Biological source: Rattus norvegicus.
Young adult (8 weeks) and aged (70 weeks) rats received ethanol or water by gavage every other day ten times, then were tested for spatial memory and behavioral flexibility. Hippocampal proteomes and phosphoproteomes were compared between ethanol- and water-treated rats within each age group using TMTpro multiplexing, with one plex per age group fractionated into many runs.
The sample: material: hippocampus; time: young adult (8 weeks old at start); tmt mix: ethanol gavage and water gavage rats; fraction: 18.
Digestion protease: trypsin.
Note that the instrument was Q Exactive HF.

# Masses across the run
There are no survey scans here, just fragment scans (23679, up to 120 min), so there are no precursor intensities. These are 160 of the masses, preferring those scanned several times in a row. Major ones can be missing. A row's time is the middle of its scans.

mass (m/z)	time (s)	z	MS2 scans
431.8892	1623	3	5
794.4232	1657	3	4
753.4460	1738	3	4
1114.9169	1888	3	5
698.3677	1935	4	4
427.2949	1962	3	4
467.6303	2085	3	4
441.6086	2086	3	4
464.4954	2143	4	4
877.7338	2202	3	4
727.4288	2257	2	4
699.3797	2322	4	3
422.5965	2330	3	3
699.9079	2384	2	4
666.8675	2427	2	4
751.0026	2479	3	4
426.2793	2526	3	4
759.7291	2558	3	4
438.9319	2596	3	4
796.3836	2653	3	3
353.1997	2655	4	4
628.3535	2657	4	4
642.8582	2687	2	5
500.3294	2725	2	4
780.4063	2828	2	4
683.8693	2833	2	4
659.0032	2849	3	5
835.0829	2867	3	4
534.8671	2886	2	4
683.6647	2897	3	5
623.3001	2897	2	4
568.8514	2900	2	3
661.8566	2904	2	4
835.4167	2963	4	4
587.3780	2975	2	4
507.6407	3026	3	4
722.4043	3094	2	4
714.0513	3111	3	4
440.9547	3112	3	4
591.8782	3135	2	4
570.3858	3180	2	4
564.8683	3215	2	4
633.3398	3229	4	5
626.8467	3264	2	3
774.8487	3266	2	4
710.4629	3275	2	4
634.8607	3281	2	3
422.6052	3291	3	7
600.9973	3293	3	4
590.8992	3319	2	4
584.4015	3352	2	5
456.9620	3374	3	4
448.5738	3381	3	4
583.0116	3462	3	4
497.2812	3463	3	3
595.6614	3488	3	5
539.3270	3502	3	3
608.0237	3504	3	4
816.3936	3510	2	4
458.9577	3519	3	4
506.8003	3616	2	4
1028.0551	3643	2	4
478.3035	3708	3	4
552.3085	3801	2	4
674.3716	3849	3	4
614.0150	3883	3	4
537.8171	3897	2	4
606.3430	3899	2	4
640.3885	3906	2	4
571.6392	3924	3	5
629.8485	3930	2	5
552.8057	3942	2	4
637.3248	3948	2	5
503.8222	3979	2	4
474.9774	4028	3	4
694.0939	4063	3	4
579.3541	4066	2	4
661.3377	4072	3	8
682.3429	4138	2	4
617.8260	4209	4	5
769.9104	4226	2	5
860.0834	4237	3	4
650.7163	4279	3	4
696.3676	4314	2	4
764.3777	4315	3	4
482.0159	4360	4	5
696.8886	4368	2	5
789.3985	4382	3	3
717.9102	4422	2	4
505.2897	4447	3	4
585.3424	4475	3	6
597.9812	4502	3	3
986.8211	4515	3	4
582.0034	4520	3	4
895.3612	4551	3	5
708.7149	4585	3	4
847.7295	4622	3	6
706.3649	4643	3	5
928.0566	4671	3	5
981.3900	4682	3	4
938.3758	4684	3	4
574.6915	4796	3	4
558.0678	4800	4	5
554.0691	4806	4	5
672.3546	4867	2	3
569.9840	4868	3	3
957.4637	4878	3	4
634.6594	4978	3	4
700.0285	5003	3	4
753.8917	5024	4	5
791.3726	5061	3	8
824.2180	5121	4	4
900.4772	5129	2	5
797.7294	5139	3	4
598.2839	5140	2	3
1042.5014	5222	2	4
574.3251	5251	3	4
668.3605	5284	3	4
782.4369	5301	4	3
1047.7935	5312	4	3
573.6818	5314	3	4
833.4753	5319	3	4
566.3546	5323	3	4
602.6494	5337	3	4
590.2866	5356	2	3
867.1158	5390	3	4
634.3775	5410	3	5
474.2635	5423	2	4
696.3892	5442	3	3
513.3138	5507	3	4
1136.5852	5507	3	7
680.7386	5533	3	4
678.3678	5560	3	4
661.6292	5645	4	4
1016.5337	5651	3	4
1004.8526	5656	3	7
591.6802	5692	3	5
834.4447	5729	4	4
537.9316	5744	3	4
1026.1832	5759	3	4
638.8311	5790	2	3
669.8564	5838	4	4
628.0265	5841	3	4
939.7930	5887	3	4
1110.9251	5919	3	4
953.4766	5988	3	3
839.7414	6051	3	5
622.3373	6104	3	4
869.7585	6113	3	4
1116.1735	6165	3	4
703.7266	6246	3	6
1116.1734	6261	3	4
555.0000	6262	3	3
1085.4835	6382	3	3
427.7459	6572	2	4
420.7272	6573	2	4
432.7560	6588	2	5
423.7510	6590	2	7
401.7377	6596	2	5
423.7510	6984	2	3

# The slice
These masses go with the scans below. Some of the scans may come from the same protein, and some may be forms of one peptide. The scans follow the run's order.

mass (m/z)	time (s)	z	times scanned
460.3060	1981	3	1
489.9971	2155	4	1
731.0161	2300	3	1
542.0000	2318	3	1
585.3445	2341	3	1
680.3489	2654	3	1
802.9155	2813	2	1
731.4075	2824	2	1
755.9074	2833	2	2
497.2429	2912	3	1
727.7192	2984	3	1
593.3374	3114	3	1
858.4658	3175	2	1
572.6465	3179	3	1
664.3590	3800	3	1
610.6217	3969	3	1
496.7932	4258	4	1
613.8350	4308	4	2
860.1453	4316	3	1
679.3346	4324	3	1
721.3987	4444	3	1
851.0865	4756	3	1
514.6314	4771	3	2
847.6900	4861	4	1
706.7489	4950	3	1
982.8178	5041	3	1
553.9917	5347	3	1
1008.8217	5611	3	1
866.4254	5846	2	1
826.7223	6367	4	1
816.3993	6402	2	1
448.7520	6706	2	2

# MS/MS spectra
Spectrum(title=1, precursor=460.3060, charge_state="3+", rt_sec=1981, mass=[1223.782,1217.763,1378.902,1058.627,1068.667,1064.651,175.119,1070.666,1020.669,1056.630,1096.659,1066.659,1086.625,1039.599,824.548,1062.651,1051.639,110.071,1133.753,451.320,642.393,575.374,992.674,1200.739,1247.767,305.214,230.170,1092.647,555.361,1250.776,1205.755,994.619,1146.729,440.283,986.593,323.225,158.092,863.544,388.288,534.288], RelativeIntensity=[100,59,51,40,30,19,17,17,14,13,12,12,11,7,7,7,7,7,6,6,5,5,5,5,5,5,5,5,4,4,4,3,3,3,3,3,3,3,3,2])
Ranking:
- [TMTpro]-K[TMTpro]SPVLAR (confidence 90%)
What each peak is: 158.09 y1-17 | 175.12 y1 | 305.21 intact tag | 555.36 y5 | 642.39 y6 | 824.55 b2 | 992.67 a4 | 1020.67 b4 | 1133.75 b5 | 1378.90 p

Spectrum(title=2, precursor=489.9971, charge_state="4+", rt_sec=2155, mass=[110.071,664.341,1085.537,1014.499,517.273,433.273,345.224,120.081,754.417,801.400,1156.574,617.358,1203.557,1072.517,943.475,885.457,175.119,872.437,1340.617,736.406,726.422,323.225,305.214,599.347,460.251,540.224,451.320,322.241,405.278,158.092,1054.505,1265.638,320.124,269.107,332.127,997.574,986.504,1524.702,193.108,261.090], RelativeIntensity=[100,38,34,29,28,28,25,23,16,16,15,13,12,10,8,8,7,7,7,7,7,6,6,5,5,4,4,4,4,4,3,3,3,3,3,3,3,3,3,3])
Ranking:
- [TMTpro]-QPSHMEAAHFGDLGR (confidence 99%)
What each peak is: 110.07 immonium H | 120.08 immonium F | 158.09 y1-17 | 175.12 y1 | 261.09 ME internal | 269.11 HM internal | 305.21 intact tag | 320.12 FGD internal | 332.13 MEA internal | 345.22 y3 | 405.28 a1 | 433.27 b1 | 460.25 y4 | 517.27 y5 | 599.35 b3-18 | 617.36 b3 | 664.34 y6 | 726.42 a4 | 736.41 b4-18 | 754.42 b4 | 801.40 y7 | 872.44 y8 | 885.46 b5 | 943.48 y9 | 986.50 a6 | 1014.50 b6 | 1054.51 y10-18 | 1072.52 y10 | 1085.54 b7 | 1156.57 b8 | 1203.56 y11 | 1340.62 y12 | 1524.70 y14

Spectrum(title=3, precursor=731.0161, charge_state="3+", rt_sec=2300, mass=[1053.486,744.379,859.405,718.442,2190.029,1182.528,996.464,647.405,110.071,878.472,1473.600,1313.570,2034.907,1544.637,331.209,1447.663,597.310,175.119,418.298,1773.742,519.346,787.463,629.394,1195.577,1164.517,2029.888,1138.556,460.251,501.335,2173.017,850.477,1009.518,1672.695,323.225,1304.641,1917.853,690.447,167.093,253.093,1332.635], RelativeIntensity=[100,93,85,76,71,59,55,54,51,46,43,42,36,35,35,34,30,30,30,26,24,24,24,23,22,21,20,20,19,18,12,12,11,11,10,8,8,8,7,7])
Ranking:
- [TMTpro]-LTQAC[Carbamidomethyl]MEGHDFHEGVR (confidence 99%)
What each peak is: 110.07 immonium H | 175.12 y1 | 253.09 HD internal | 331.21 y3 | 418.30 b1 | 460.25 y4 | 501.34 b2-18 | 519.35 b2 | 597.31 y5 | 629.39 b3-18 | 647.41 b3 | 690.45 a4 | 718.44 b4 | 744.38 y6 | 850.48 a5 | 859.41 y7 | 878.47 b5 | 996.46 y8 | 1009.52 b6 | 1053.49 y9 | 1138.56 b7 | 1164.52 y10-18 | 1182.53 y10 | 1195.58 b8 | 1304.64 a9 | 1313.57 y11 | 1332.64 b9 | 1447.66 b10 | 1473.60 y12 | 1544.64 y13 | 1672.70 y14 | 1773.74 y15 | 1917.85 b14

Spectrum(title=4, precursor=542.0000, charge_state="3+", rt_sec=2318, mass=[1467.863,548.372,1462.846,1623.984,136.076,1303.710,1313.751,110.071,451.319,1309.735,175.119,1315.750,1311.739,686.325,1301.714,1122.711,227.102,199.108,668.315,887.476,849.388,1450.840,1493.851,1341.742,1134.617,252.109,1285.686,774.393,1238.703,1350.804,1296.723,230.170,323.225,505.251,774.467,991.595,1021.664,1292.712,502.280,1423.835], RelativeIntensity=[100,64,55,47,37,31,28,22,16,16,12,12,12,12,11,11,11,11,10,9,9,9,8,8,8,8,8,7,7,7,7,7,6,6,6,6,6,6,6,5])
Ranking:
- [TMTpro]-K[TMTpro]IGNTPMVR (confidence 90%)
What each peak is: 175.12 y1 | 502.28 y4 | 774.39 y7 | 887.48 y8 | 1021.66 b4 | 1122.71 b5 | 1350.80 b7 | 1623.98 p

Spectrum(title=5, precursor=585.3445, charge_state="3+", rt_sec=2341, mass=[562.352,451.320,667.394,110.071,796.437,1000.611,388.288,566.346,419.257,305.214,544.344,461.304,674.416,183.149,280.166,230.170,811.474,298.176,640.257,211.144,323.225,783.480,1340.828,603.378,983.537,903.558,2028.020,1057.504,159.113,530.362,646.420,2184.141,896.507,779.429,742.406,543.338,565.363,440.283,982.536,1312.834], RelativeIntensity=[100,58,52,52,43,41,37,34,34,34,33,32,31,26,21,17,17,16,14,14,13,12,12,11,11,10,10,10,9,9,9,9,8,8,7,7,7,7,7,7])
Ranking:
- EK[TMTpro]PLSVETDK[TMTpro] (confidence 99%)
What each peak is: 280.17 PLS-18 internal | 298.18 PLS internal | 305.21 intact tag | 451.32 y1 | 544.34 b2-18 | 562.35 b2 | 566.35 y2 | 667.39 y3 | 796.44 y4 | 982.54 y6

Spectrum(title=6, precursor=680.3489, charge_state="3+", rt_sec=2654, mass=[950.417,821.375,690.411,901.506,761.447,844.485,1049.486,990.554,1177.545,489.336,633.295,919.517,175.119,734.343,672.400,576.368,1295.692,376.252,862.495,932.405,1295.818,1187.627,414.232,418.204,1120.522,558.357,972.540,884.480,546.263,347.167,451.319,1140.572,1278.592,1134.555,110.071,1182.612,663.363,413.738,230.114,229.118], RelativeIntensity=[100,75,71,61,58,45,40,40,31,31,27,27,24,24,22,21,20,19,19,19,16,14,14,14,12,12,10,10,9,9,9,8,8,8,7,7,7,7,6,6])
Ranking:
- [TMTpro]-ALSNATGAVESTSQAGDR (confidence 99%)
What each peak is: 175.12 y1 | 229.12 VE internal | 230.11 ATG internal | 347.17 y3 | 376.25 b1 | 418.20 y4 | 489.34 b2 | 546.26 y5 | 558.36 b3-18 | 576.37 b3 | 633.30 y6 | 672.40 b4-18 | 690.41 b4 | 734.34 y7 | 761.45 b5 | 821.38 y8 | 844.49 b6-18 | 862.50 b6 | 901.51 b7-18 | 919.52 b7 | 932.41 y9-18 | 950.42 y9 | 972.54 b8-18 | 990.55 b8 | 1049.49 y10 | 1120.52 y11 | 1177.55 y12 | 1278.59 y13

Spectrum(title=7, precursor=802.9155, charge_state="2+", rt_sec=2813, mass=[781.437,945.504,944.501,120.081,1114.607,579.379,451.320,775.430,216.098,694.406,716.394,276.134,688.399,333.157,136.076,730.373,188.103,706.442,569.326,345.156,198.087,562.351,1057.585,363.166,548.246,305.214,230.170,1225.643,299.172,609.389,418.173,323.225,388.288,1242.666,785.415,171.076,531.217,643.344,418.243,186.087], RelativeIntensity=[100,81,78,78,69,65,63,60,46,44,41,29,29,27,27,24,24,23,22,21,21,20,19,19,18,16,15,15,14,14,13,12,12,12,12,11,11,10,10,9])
Ranking:
- NTFQGIYSDQK[TMTpro] (confidence 99%)
What each peak is: 120.08 immonium F | 136.08 immonium Y | 186.09 QG internal | 188.10 a2 | 198.09 b2-18 | 216.10 b2 | 276.13 FQ internal | 299.17 QGI internal | 305.21 intact tag | 333.16 FQG internal | 345.16 b3-18 | 363.17 b3 | 451.32 y1 | 531.22 b5-17 | 548.25 b5 | 562.35 y2-17 | 579.38 y2 | 694.41 y3 | 781.44 y4 | 944.50 y5 | 945.50 y5 isotope | 1057.59 y6 | 1114.61 y7 | 1225.64 y8-17 | 1242.67 y8

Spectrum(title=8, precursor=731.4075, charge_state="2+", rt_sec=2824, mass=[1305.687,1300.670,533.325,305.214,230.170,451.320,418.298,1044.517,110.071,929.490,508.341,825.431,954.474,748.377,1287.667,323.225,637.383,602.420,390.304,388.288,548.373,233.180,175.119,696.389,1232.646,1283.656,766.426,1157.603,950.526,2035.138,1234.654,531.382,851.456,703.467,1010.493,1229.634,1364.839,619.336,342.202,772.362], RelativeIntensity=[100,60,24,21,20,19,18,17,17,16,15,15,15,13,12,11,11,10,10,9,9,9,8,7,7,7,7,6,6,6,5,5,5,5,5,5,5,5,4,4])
Ranking:
- [TMTpro]-IDYEEGK[TMTpro] (confidence 99%)
What each peak is: 305.21 intact tag | 390.30 a1 | 418.30 b1 | 451.32 y1 | 508.34 y2 | 533.33 b2 | 637.38 y3 | 696.39 b3 | 766.43 y4 | 825.43 b4 | 929.49 y5 | 954.47 b5 | 1044.52 y6

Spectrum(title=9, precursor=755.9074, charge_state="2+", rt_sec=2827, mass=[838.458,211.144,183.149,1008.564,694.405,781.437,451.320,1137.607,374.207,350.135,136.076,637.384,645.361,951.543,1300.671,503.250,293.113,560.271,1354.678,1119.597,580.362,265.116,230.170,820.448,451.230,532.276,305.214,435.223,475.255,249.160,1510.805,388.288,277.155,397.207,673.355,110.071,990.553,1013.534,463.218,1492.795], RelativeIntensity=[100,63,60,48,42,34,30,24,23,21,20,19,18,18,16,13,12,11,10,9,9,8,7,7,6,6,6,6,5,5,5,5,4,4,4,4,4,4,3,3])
Ranking:
- PLYEGLGSGGEK[TMTpro] (confidence 99%)
What each peak is: 136.08 immonium Y | 183.15 a2 | 211.14 b2 | 249.16 LY-28 internal | 277.16 LY internal | 293.11 YE internal | 305.21 intact tag | 350.14 YEG internal | 374.21 b3 | 451.32 y1 | 463.22 LYEG internal | 475.26 a4 | 503.25 b4 | 532.28 a5 | 560.27 b5 | 580.36 y2 | 637.38 y3 | 645.36 a6 | 673.36 b6 | 694.41 y4 | 781.44 y5 | 820.45 y6-18 | 838.46 y6 | 951.54 y7 | 990.55 y8-18 | 1008.56 y8 | 1119.60 y9-18 | 1137.61 y9 | 1300.67 y10 | 1510.81 p

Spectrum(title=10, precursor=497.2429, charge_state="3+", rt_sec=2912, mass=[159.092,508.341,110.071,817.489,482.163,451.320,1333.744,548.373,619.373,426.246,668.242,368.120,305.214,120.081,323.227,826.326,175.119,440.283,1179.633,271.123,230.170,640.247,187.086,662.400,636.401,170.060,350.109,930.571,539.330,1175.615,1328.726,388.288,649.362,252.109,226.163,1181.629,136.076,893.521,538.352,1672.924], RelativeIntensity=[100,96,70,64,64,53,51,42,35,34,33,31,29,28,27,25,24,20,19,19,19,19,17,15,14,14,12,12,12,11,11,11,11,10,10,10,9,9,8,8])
Ranking:
- DDHNWWQGK[TMTpro] (confidence 99%)
What each peak is: 110.07 immonium H | 159.09 immonium W | 226.16 y1^2+ | 252.11 HN internal | 305.21 intact tag | 350.11 b3-18 | 368.12 b3 | 451.32 y1 | 482.16 b4 | 508.34 y2 | 619.37 y3-17 | 636.40 y3 | 640.25 a5 | 668.24 b5

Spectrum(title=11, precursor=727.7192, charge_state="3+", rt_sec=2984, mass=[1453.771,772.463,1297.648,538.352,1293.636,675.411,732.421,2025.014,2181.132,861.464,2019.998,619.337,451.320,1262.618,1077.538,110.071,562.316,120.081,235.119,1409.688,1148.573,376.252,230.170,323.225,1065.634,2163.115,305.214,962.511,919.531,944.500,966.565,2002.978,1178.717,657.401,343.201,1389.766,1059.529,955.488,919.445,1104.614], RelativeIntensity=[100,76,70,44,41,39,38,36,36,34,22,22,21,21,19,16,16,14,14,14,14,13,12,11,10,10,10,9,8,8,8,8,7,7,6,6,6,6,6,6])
Ranking:
- [TMTpro]-AAN[Deamidated]GLETDANFPHSK[TMTpro] (confidence 98%)
What each peak is: 110.07 immonium H | 120.08 immonium F | 235.12 PH internal | 305.21 intact tag | 376.25 b1 | 451.32 y1 | 538.35 y2 | 562.32 b3 | 619.34 b4 | 657.40 y3-18 | 675.41 y3 | 732.42 b5 | 772.46 y4 | 861.46 b6 | 919.53 y5 | 944.50 b7-18 | 962.51 b7 | 1059.53 b8-18 | 1077.54 b8 | 1104.61 y7 | 1148.57 b9 | 1262.62 b10 | 1409.69 b11 | 2181.13 p

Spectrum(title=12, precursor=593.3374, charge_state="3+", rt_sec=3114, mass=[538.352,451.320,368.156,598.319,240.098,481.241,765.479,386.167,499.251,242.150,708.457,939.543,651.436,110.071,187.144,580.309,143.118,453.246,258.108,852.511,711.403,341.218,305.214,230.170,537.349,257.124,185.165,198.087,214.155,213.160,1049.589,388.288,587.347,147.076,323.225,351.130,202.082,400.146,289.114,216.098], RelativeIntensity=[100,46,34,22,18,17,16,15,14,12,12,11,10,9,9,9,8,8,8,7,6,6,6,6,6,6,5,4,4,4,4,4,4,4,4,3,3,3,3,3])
Ranking:
- EQQIVIQSSGGLSK[TMTpro] (confidence 99%)
What each peak is: 185.17 IV-28 internal | 198.09 QS-18 internal | 202.08 SGG internal | 213.16 IV internal | 214.16 QI-28 internal | 216.10 QS internal | 240.10 b2-18 | 242.15 QI internal | 257.12 QQ internal | 258.11 b2 | 289.11 SSGG internal | 305.21 intact tag | 341.22 QIV internal | 368.16 b3-18 | 386.17 b3 | 451.32 y1 | 481.24 b4-18 | 499.25 b4 | 538.35 y2 | 580.31 b5-18 | 598.32 b5 | 651.44 y3 | 708.46 y4 | 711.40 b6 | 765.48 y5 | 852.51 y6 | 939.54 y7 | 1049.59 y8-18

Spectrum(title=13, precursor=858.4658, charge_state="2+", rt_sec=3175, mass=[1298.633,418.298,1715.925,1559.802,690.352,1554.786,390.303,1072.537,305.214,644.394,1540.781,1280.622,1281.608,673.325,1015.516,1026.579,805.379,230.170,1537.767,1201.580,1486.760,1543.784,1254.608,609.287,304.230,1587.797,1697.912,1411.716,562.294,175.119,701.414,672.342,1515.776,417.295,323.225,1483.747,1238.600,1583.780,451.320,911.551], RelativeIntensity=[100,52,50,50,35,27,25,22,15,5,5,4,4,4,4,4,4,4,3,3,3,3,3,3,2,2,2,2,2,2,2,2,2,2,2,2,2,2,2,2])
Ranking:
- [TMTpro]-IPEGPIDQGTATGR (confidence 99%)
What each peak is: 175.12 y1 | 305.21 intact tag | 390.30 a1 | 418.30 b1 | 562.29 y6 | 609.29 PEGPID internal | 644.39 b3 | 672.34 y7-18 | 673.33 y7-17 | 690.35 y7 | 701.41 b4 | 805.38 y8 | 911.55 b6 | 1015.52 y10 | 1026.58 b7 | 1072.54 y11 | 1201.58 y12 | 1280.62 y13-18 | 1281.61 y13-17 | 1298.63 y13 | 1715.93 p

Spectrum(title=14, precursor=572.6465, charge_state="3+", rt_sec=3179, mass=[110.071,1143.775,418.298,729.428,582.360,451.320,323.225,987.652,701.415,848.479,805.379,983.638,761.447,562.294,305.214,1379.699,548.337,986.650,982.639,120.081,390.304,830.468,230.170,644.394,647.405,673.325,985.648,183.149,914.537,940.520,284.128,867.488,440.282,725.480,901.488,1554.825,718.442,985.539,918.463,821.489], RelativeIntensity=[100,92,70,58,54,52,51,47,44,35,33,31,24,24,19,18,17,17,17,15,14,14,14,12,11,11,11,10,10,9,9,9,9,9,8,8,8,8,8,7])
The same neutral mass as scan 13, in a different charge state and at about the same time. The peaks in common include that scan's b1, b3, b4, y6 and y8.
Ranking:
- [TMTpro]-IPEGPIDQGTATGR (confidence 90%)
What each peak is: 305.21 intact tag | 390.30 a1 | 418.30 b1 | 562.29 y6 | 644.39 b3 | 673.33 y7-17 | 701.42 b4 | 805.38 y8 | 918.46 y9

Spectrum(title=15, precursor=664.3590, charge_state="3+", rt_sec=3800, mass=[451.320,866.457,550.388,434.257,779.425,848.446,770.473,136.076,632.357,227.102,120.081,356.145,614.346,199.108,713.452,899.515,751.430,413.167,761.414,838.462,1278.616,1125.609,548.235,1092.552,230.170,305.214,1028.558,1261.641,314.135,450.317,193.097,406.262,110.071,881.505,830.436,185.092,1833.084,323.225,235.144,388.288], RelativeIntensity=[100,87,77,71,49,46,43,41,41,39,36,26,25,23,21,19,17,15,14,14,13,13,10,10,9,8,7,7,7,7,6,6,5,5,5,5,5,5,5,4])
Ranking:
- [TMTpro]-EPTFSPEEGYVK[TMTpro] (confidence 99%)
What each peak is: 120.08 immonium F | 136.08 immonium Y | 185.09 SP internal | 199.11 PT internal | 227.10 PE internal | 305.21 intact tag | 314.14 SPE internal | 356.15 PEE internal | 406.26 a1 | 413.17 PEEG internal | 434.26 b1 | 451.32 y1 | 550.39 y2 | 614.35 b3-18 | 632.36 b3 | 713.45 y3 | 751.43 a4 | 761.41 b4-18 | 770.47 y4 | 779.43 b4 | 838.46 a5 | 848.45 b5-18 | 866.46 b5 | 881.51 y5-18 | 899.52 y5 | 1028.56 y6 | 1092.55 b7 | 1125.61 y7 | 1278.62 b9

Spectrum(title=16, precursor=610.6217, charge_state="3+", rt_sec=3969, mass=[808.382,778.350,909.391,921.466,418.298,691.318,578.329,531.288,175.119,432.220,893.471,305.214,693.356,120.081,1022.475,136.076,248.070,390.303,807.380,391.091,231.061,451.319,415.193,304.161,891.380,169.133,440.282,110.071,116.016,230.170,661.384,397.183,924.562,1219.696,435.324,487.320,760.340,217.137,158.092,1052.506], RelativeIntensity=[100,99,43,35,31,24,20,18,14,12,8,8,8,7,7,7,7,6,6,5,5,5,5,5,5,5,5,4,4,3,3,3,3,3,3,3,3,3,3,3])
Ranking:
- [TMTpro]-LC[Carbamidomethyl]N[Deamidated]DLMSC[Carbamidomethyl]VQER (confidence 99%)
What each peak is: 158.09 y1-17 | 175.12 y1 | 231.06 N[Deamidated]D internal | 248.07 SC[Carbamidomethyl] internal | 304.16 y2 | 305.21 intact tag | 390.30 a1 | 391.09 C[Carbamidomethyl]N[Deamidated]D internal | 415.19 y3-17 | 418.30 b1 | 432.22 y3 | 531.29 y4 | 578.33 b2 | 691.32 y5 | 693.36 b3 | 760.34 y6-18 | 778.35 y6 | 808.38 b4 | 891.38 y7-18 | 893.47 a5 | 909.39 y7 | 921.47 b5 | 1022.48 y8 | 1052.51 b6

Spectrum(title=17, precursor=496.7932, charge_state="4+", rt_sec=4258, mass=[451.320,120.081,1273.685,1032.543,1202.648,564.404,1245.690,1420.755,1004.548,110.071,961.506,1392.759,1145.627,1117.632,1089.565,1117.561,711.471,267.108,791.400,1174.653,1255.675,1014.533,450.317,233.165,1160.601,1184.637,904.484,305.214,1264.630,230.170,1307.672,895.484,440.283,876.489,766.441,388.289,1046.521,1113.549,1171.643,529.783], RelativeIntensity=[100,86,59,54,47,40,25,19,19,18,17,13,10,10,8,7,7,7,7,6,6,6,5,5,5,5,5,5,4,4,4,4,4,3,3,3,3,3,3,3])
Ranking:
- [TMTpro]-HEGYLGAIGAFLK[TMTpro] (confidence 99%)
What each peak is: 110.07 immonium H | 120.08 immonium F | 305.21 intact tag | 451.32 y1 | 564.40 y2 | 711.47 y3 | 791.40 b4 | 876.49 a5 | 904.48 b5 | 961.51 b6 | 1004.55 a7 | 1014.53 b7-18 | 1032.54 b7 | 1117.63 a8 | 1145.63 b8 | 1174.65 a9 | 1184.64 b9-18 | 1202.65 b9 | 1245.69 a10 | 1255.68 b10-18 | 1273.69 b10 | 1392.76 a11 | 1420.76 b11

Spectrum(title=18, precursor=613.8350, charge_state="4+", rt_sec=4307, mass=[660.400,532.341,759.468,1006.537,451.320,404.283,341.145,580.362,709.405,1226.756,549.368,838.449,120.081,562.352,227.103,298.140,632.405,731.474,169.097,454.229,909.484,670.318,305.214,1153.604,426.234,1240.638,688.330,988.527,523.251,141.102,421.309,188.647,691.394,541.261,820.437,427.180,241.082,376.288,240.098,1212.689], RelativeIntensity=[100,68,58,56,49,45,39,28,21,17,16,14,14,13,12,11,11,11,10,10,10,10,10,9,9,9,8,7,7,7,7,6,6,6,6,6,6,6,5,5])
Ranking:
- [TMTpro]-VQQVPENISFPAEEEK[TMTpro] (confidence 99%)
What each peak is: 120.08 immonium F | 141.10 PA-28 internal | 169.10 PA internal | 227.10 PE internal | 298.14 PAE internal | 305.21 intact tag | 341.15 PEN internal | 376.29 a1 | 404.28 b1 | 427.18 PAEE internal | 451.32 y1 | 454.23 QVPE internal | 532.34 b2 | 541.26 PENIS internal | 562.35 y2-18 | 580.36 y2 | 632.41 a3 | 660.40 b3 | 688.33 PENISF internal | 691.39 y3-18 | 709.41 y3 | 731.47 a4 | 759.47 b4 | 820.44 y4-18 | 838.45 y4 | 909.48 y5 | 988.53 y6-18 | 1006.54 y6 | 1153.60 y7 | 1212.69 b8 | 1240.64 y8

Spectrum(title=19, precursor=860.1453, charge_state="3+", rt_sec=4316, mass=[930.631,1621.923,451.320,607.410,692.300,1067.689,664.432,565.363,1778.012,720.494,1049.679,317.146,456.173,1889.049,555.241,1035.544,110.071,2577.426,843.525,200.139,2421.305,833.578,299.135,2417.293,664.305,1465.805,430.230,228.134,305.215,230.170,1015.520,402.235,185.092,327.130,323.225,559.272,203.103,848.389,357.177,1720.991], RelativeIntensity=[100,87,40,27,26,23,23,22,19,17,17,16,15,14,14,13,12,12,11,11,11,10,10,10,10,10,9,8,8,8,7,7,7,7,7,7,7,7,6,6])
Ranking: no peptide assigned

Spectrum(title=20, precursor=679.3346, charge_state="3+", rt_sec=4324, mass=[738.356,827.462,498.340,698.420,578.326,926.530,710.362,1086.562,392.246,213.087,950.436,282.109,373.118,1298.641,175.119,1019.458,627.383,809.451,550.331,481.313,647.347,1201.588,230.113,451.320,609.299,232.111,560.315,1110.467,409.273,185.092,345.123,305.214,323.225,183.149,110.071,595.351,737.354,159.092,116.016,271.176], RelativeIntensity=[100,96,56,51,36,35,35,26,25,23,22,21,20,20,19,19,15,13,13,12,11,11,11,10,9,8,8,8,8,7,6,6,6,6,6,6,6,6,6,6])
Ranking:
- [TMTpro]-SWC[Carbamidomethyl]PDC[Carbamidomethyl]VEAEPIIR (confidence 99%)
What each peak is: 159.09 immonium W | 175.12 y1 | 185.09 PD-28 internal | 213.09 PD internal | 271.18 y2-17 | 305.21 intact tag | 373.12 C[Carbamidomethyl]PD internal | 392.25 b1 | 481.31 y4-17 | 498.34 y4 | 550.33 a2 | 560.32 b2-18 | 578.33 b2 | 627.38 y5 | 698.42 y6 | 710.36 a3 | 738.36 b3 | 809.45 y7-18 | 827.46 y7 | 926.53 y8 | 950.44 b5 | 1086.56 y9 | 1110.47 b6 | 1201.59 y10 | 1298.64 y11

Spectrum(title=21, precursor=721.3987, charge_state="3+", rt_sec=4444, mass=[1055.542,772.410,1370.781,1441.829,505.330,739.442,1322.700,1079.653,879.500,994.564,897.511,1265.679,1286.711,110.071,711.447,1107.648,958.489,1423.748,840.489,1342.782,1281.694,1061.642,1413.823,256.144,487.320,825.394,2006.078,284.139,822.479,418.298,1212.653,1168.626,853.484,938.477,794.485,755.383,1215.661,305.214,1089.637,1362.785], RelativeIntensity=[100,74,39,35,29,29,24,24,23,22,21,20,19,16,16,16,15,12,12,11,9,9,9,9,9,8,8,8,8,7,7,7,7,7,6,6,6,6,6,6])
Ranking:
- [TMTpro]-LSPHTGPLPWPAGFQPR (confidence 99%)
What each peak is: 110.07 immonium H | 256.14 PW-28 internal | 284.14 PW internal | 305.21 intact tag | 418.30 b1 | 487.32 b2-18 | 505.33 b2 | 711.45 a4 | 739.44 b4 | 755.38 y7-17 | 772.41 y7 | 822.48 b5-18 | 840.49 b5 | 879.50 b6-18 | 897.51 b6 | 958.49 y8 | 994.56 b7 | 1055.54 y9 | 1079.65 a8 | 1089.64 b8-18 | 1107.65 b8 | 1168.63 y10 | 1265.68 y11 | 1322.70 y12 | 1423.75 y13

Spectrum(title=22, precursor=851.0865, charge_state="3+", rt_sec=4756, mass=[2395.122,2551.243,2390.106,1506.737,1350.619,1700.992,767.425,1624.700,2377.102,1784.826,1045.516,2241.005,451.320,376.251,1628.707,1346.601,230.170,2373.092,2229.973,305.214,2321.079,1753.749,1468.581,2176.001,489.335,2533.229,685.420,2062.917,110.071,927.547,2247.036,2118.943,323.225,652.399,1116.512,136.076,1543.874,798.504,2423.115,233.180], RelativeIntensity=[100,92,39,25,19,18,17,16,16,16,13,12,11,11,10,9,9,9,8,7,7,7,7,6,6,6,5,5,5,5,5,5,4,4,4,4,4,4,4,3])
Ranking:
- [TMTpro]-ALYDYDGQEQDELSFK[TMTpro] with a sodium ion in place of a proton (+21.982 Da); the site is not settled (confidence 90%)
What each peak is: 136.08 immonium Y | 305.21 intact tag | 376.25 b1 | 451.32 y1 | 489.34 b2 | 652.40 b3 | 685.42 y3 | 767.43 b4 | 798.50 y4 | 927.55 y5 | 1045.52 b6 | 1506.74 y10 | 1624.70 b11 | 1753.75 b12 | 1784.83 y12 | 2062.92 y14 | 2176.00 y15 | 2551.24 p

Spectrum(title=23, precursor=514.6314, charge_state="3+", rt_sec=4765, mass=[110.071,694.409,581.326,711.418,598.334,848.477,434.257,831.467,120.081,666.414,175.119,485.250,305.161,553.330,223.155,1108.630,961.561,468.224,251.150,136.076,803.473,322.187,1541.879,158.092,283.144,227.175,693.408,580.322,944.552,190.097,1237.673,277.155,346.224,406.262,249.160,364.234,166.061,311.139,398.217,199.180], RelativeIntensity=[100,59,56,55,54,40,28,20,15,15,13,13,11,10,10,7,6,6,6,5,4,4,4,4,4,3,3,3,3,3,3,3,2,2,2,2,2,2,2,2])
Ranking:
- [TMTpro]-EFIHILYFR (confidence 99%)
What each peak is: 110.07 immonium H | 120.08 immonium F | 136.08 immonium Y | 158.09 y1-17 | 175.12 y1 | 199.18 IL-28 internal | 223.16 IH-28 internal | 227.18 IL internal | 249.16 LY-28 internal | 251.15 IH internal | 277.16 LY internal | 283.14 YF-28 internal | 305.16 y2-17 | 311.14 YF internal | 322.19 y2 | 364.23 IHI internal | 398.22 FIH internal | 406.26 a1 | 434.26 b1 | 468.22 y3-17 | 485.25 y3 | 553.33 a2 | 580.32 y4-18 | 581.33 b2 | 598.33 y4 | 666.41 a3 | 694.41 b3 | 711.42 y5 | 803.47 a4 | 831.47 b4 | 848.48 y6 | 944.55 b5 | 961.56 y7 | 1108.63 y8 | 1541.88 p

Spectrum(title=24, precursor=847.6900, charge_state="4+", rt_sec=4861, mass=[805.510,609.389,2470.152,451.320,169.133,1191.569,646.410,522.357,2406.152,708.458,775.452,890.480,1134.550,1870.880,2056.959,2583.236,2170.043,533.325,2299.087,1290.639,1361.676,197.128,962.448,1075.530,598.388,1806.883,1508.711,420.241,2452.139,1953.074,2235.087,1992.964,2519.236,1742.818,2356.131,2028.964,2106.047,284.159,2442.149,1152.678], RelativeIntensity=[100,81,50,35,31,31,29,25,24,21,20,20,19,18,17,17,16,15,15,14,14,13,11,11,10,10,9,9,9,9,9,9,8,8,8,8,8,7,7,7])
Ranking:
- [TMTpro]-DIIEDEDGVAM[Oxidation]PHQWLEGNLPVSAK[TMTpro] (confidence 99%)
What each peak is: 169.13 PV-28 internal | 197.13 PV internal | 284.16 PVS internal | 420.24 b1 | 451.32 y1 | 522.36 y2 | 533.33 b2 | 609.39 y3 | 646.41 b3 | 708.46 y4 | 775.45 b4 | 805.51 y5 | 890.48 b5 | 1134.55 b7 | 1191.57 b8 | 1290.64 b9 | 1361.68 b10 | 1508.71 b11 | 1742.82 b13 | 1806.88 b14-64 | 1870.88 b14 | 1992.96 b15-64 | 2028.96 a15 | 2056.96 b15 | 2106.05 b16-64 | 2170.04 b16 | 2235.09 b17-64 | 2299.09 b17 | 2406.15 b19-64 | 2442.15 a19 | 2452.14 b19-18 | 2470.15 b19 | 2519.24 b20-64 | 2583.24 b20

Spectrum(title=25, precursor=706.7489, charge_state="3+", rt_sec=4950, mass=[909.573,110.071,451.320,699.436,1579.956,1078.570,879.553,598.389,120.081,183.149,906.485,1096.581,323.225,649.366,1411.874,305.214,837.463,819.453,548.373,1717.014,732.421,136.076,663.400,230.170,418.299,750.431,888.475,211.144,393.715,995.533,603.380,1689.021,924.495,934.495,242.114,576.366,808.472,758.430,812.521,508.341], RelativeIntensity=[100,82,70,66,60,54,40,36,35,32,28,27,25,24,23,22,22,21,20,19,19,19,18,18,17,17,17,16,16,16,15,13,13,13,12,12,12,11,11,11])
Ranking: not identified

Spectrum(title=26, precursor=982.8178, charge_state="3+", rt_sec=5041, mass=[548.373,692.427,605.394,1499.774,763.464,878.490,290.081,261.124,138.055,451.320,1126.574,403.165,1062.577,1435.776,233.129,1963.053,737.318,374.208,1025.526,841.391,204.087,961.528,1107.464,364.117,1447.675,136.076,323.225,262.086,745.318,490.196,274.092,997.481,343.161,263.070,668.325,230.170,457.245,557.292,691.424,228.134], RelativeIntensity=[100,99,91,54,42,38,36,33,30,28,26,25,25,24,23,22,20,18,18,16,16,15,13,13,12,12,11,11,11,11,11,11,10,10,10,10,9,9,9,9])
Ranking:
- C[Carbamidomethyl]ELSSSVQTDINLPYLTM[Oxidation]DASGPK[TMTpro] (confidence 99%)
What each peak is: 136.08 immonium Y | 228.13 VQ internal | 233.13 PY-28 internal | 261.12 PY internal | 262.09 a2 | 263.07 M[Oxidation]D internal | 290.08 b2 | 343.16 DIN internal | 364.12 TM[Oxidation]D internal | 374.21 LPY internal | 403.17 b3 | 451.32 y1 | 490.20 b4 | 548.37 y2 | 605.39 y3 | 692.43 y4 | 737.32 PYLTM[Oxidation]D internal | 745.32 b7-18 | 763.46 y5 | 878.49 y6 | 961.53 y7-64 | 1025.53 y7 | 1062.58 y8-64 | 1107.46 b10 | 1126.57 y8 | 1435.78 y11-64 | 1447.68 b13 | 1499.77 y11

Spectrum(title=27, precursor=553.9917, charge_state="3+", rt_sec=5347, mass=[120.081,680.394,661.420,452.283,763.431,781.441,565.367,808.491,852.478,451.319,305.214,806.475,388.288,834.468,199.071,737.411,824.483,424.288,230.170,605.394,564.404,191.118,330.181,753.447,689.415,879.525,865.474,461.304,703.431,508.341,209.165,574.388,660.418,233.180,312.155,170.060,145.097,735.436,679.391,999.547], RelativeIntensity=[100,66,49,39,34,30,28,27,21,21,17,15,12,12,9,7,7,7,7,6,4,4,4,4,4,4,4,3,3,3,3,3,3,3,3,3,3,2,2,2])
Ranking:
- [TMTpro]-FLDTAFN[Ammonia-loss]LK[TMTpro] (confidence 90%)
What each peak is: 120.08 immonium F | 305.21 intact tag | 424.29 a1 | 451.32 y1 | 452.28 b1 | 564.40 y2 | 565.37 b2 | 661.42 y3 | 680.39 b3 | 753.45 a4 | 763.43 b4-18 | 781.44 b4 | 808.49 y4 | 824.48 a5 | 834.47 b5-18 | 852.48 b5 | 879.53 y5 | 999.55 b6

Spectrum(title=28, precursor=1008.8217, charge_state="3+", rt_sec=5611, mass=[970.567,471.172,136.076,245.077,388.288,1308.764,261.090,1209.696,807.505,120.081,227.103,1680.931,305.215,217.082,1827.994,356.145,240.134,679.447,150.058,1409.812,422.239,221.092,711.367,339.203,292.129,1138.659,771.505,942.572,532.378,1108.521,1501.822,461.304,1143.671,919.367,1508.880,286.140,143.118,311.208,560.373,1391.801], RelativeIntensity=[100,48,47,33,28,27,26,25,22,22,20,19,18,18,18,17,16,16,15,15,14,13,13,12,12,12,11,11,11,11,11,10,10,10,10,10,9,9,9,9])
Ranking:
- YGAFVK[TMTpro]PAAVTVGDFPEEDYGLDEM (confidence 90%)
What each peak is: 120.08 immonium F | 136.08 immonium Y | 150.06 y1 | 217.08 ED-28 internal | 221.09 b2 | 227.10 PE internal | 240.13 PAA internal | 245.08 ED internal | 261.09 y2-18 | 286.14 GLD internal | 292.13 b3 | 305.22 intact tag | 339.20 PAAV internal | 356.15 PEE internal | 471.17 PEED internal | 532.38 VK[TMTpro] internal | 679.45 FVK[TMTpro] internal | 942.57 a6 | 970.57 b6 | 1138.66 b8 | 1209.70 b9 | 1308.76 b10 | 1391.80 b11-18 | 1409.81 b11 | 1508.88 b12 | 1680.93 b14 | 1827.99 b15

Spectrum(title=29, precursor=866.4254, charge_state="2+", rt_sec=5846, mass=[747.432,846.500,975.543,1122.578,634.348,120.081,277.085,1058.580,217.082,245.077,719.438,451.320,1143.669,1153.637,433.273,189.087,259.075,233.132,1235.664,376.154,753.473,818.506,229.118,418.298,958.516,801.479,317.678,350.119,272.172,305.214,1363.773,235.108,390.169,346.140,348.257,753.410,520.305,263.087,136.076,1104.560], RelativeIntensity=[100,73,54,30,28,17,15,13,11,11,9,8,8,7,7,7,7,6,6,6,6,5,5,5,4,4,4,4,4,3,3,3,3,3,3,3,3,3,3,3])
Ranking:
- [TMTpro]-QSNLVEM[Oxidation]IFSED (confidence 99%)
What each peak is: 120.08 immonium F | 189.09 SE-28 internal | 217.08 SE internal | 229.12 VE internal | 235.11 FS internal | 245.08 y2-18 | 259.08 EM[Oxidation]-18 internal | 263.09 y2 | 277.09 EM[Oxidation] internal | 305.21 intact tag | 350.12 y3 | 376.15 VEM[Oxidation] internal | 390.17 EM[Oxidation]I internal | 433.27 b1 | 520.31 b2 | 634.35 b3 | 719.44 a4 | 747.43 b4 | 818.51 a5 | 846.50 b5 | 958.52 b6-17 | 975.54 b6 | 1058.58 b7-64 | 1104.56 b7-18 | 1122.58 b7 | 1235.66 b8

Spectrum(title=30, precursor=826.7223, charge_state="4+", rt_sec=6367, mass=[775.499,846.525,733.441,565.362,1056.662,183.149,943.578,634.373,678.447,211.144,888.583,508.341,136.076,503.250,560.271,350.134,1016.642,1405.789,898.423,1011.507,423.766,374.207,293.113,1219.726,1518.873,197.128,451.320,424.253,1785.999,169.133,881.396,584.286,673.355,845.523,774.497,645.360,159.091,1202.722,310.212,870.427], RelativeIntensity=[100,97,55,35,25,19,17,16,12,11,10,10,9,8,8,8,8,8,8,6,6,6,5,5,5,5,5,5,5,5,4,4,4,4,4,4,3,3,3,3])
Ranking:
- [TMTpro]-ESLVLPIYEGIPVLNC[Carbamidomethyl]WGALPLGGK[TMTpro] (confidence 99%)
What each peak is: 136.08 immonium Y | 159.09 immonium W | 169.13 PV-28 internal | 183.15 LP-28 internal | 197.13 PV internal | 211.14 LP internal | 293.11 YE internal | 310.21 VLP internal | 350.13 YEG internal | 374.21 PIY internal | 424.25 PVLN internal | 451.32 y1 | 503.25 PIYE internal | 508.34 y2 | 560.27 PIYEG internal | 565.36 y3 | 584.29 PVLNC[Carbamidomethyl] internal | 634.37 b3 | 673.36 PIYEGI internal | 678.45 y4 | 733.44 b4 | 775.50 y5 | 846.53 b5 | 888.58 y6 | 943.58 b6 | 1016.64 y8 | 1056.66 b7 | 1202.72 y9 | 1219.73 b8 | 1405.79 b10 | 1518.87 b11 | 1786.00 y14

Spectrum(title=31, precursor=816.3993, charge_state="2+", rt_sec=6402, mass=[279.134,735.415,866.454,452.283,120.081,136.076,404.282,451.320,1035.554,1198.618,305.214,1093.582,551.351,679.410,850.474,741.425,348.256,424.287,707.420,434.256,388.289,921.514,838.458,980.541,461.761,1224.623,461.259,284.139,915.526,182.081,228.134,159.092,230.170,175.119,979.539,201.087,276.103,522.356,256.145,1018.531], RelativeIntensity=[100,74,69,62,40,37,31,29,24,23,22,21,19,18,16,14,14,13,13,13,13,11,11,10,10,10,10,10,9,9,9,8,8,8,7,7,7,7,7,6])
Ranking:
- [TMTpro]-FPWMLNMEPY (confidence 99%)
What each peak is: 120.08 immonium F | 136.08 immonium Y | 159.09 immonium W | 182.08 y1 | 228.13 LN internal | 256.15 PW-28 internal | 279.13 y2 | 284.14 PW internal | 305.21 intact tag | 424.29 a1 | 452.28 b1 | 707.42 a3 | 735.42 b3 | 838.46 a4 | 866.45 b4 | 979.54 b5 | 1093.58 b6 | 1224.62 b7

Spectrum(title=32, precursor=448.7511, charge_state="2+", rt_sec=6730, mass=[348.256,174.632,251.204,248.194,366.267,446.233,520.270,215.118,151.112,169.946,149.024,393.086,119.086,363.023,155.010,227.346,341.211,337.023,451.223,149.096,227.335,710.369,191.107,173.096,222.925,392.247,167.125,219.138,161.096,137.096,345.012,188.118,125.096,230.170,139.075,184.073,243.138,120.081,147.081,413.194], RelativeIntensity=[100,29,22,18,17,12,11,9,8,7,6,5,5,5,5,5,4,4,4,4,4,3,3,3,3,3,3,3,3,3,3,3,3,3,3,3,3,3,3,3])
Ranking: none found

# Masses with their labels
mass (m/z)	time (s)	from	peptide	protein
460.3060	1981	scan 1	[TMTpro]-K[TMTpro]SPVLAR	Llgl1
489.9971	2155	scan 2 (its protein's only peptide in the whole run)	[TMTpro]-QPSHMEAAHFGDLGR	Akap10 (rests on one peptide)
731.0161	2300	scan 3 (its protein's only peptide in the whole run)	[TMTpro]-LTQAC[Carbamidomethyl]MEGHDFHEGVR	Hibch (rests on one peptide)
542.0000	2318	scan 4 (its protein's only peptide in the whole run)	[TMTpro]-K[TMTpro]IGNTPMVR	Cbs (rests on one peptide)
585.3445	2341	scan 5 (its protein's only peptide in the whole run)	EK[TMTpro]PLSVETDK[TMTpro]	Ro60 (rests on one peptide)
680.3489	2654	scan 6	[TMTpro]-ALSNATGAVESTSQAGDR	Pacsin1
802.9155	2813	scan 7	NTFQGIYSDQK[TMTpro]	Usp24
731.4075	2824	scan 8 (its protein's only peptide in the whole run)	[TMTpro]-IDYEEGK[TMTpro]	Phf20l1 (rests on one peptide)
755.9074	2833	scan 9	PLYEGLGSGGEK[TMTpro]	Actr10
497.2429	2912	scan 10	DDHNWWQGK[TMTpro]	Cask
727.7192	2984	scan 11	[TMTpro]-AAN[Deamidated]GLETDANFPHSK[TMTpro]	Luzp1
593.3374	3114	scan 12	EQQIVIQSSGGLSK[TMTpro]	Hspa9
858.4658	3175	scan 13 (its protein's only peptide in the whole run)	[TMTpro]-IPEGPIDQGTATGR	Fut8 (rests on one peptide)
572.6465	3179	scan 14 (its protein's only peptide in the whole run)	[TMTpro]-IPEGPIDQGTATGR	Fut8 (rests on one peptide)
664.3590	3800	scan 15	[TMTpro]-EPTFSPEEGYVK[TMTpro]	Eml1
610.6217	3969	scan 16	[TMTpro]-LC[Carbamidomethyl]N[Deamidated]DLMSC[Carbamidomethyl]VQER	Pacsin1
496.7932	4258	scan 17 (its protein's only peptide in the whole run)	[TMTpro]-HEGYLGAIGAFLK[TMTpro]	Pank4 (rests on one peptide)
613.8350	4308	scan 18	[TMTpro]-VQQVPENISFPAEEEK[TMTpro]	Iars1
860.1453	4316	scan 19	unassigned	-
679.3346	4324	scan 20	[TMTpro]-SWC[Carbamidomethyl]PDC[Carbamidomethyl]VEAEPIIR	Txndc17
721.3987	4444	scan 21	[TMTpro]-LSPHTGPLPWPAGFQPR	Llgl1
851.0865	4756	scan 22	[TMTpro]-ALYDYDGQEQDELSFK[TMTpro], carrying a sodium ion in place of a proton (+21.982 Da) at an undetermined site	Pacsin1
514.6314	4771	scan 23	[TMTpro]-EFIHILYFR	Actr10
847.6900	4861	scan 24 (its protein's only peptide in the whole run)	[TMTpro]-DIIEDEDGVAM[Oxidation]PHQWLEGNLPVSAK[TMTpro]	Dgkh (rests on one peptide)
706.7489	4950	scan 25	unassigned	-
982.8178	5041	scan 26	C[Carbamidomethyl]ELSSSVQTDINLPYLTM[Oxidation]DASGPK[TMTpro]	Hspa9
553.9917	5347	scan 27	[TMTpro]-FLDTAFN[Ammonia-loss]LK[TMTpro]	Ogdhl
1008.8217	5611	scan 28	YGAFVK[TMTpro]PAAVTVGDFPEEDYGLDEM	Tbcb
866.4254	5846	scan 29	[TMTpro]-QSNLVEM[Oxidation]IFSED	Txndc17
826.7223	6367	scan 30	[TMTpro]-ESLVLPIYEGIPVLNC[Carbamidomethyl]WGALPLGGK[TMTpro]	Actr10
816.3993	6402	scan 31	[TMTpro]-FPWMLNMEPY	Usp24
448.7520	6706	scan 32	unassigned	-

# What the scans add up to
- Scans 1 and 21: 2 peptides of Lethal(2) giant larvae protein homolog 1 (Llgl1, Q8K4K5). These scans cover residues 573-589 and 628-634 of its 1036 residues.
- Scans 6, 16 and 22: 3 peptides of Protein kinase C and casein kinase substrate in neurons protein 1 (Pacsin1, Q9Z0W5). These scans cover residues 35-46, 324-341 and 389-404 of its 441 residues.
- Scans 7 and 31: 2 peptides of ubiquitinyl hydrolase 1 (Usp24, A0A8I6A2B7). These scans cover residues 1817-1827 and 1923-1932 of its 2637 residues.
- Scans 9, 23 and 30: 3 peptides of Actin related protein 10 (Actr10, A0A8I6A8R4). These scans cover residues 2-13, 70-78 and 145-169 of its 479 residues.
- Scans 12 and 26: 2 peptides of Stress-70 protein, mitochondrial (Hspa9, P48721). These scans cover residues 317-340 and 542-555 of its 679 residues.
- Scans 20 and 29: 2 peptides of Thioredoxin domain-containing protein 17 (Txndc17, B0K010). These scans cover residues 41-54 and 112-123 of its 123 residues.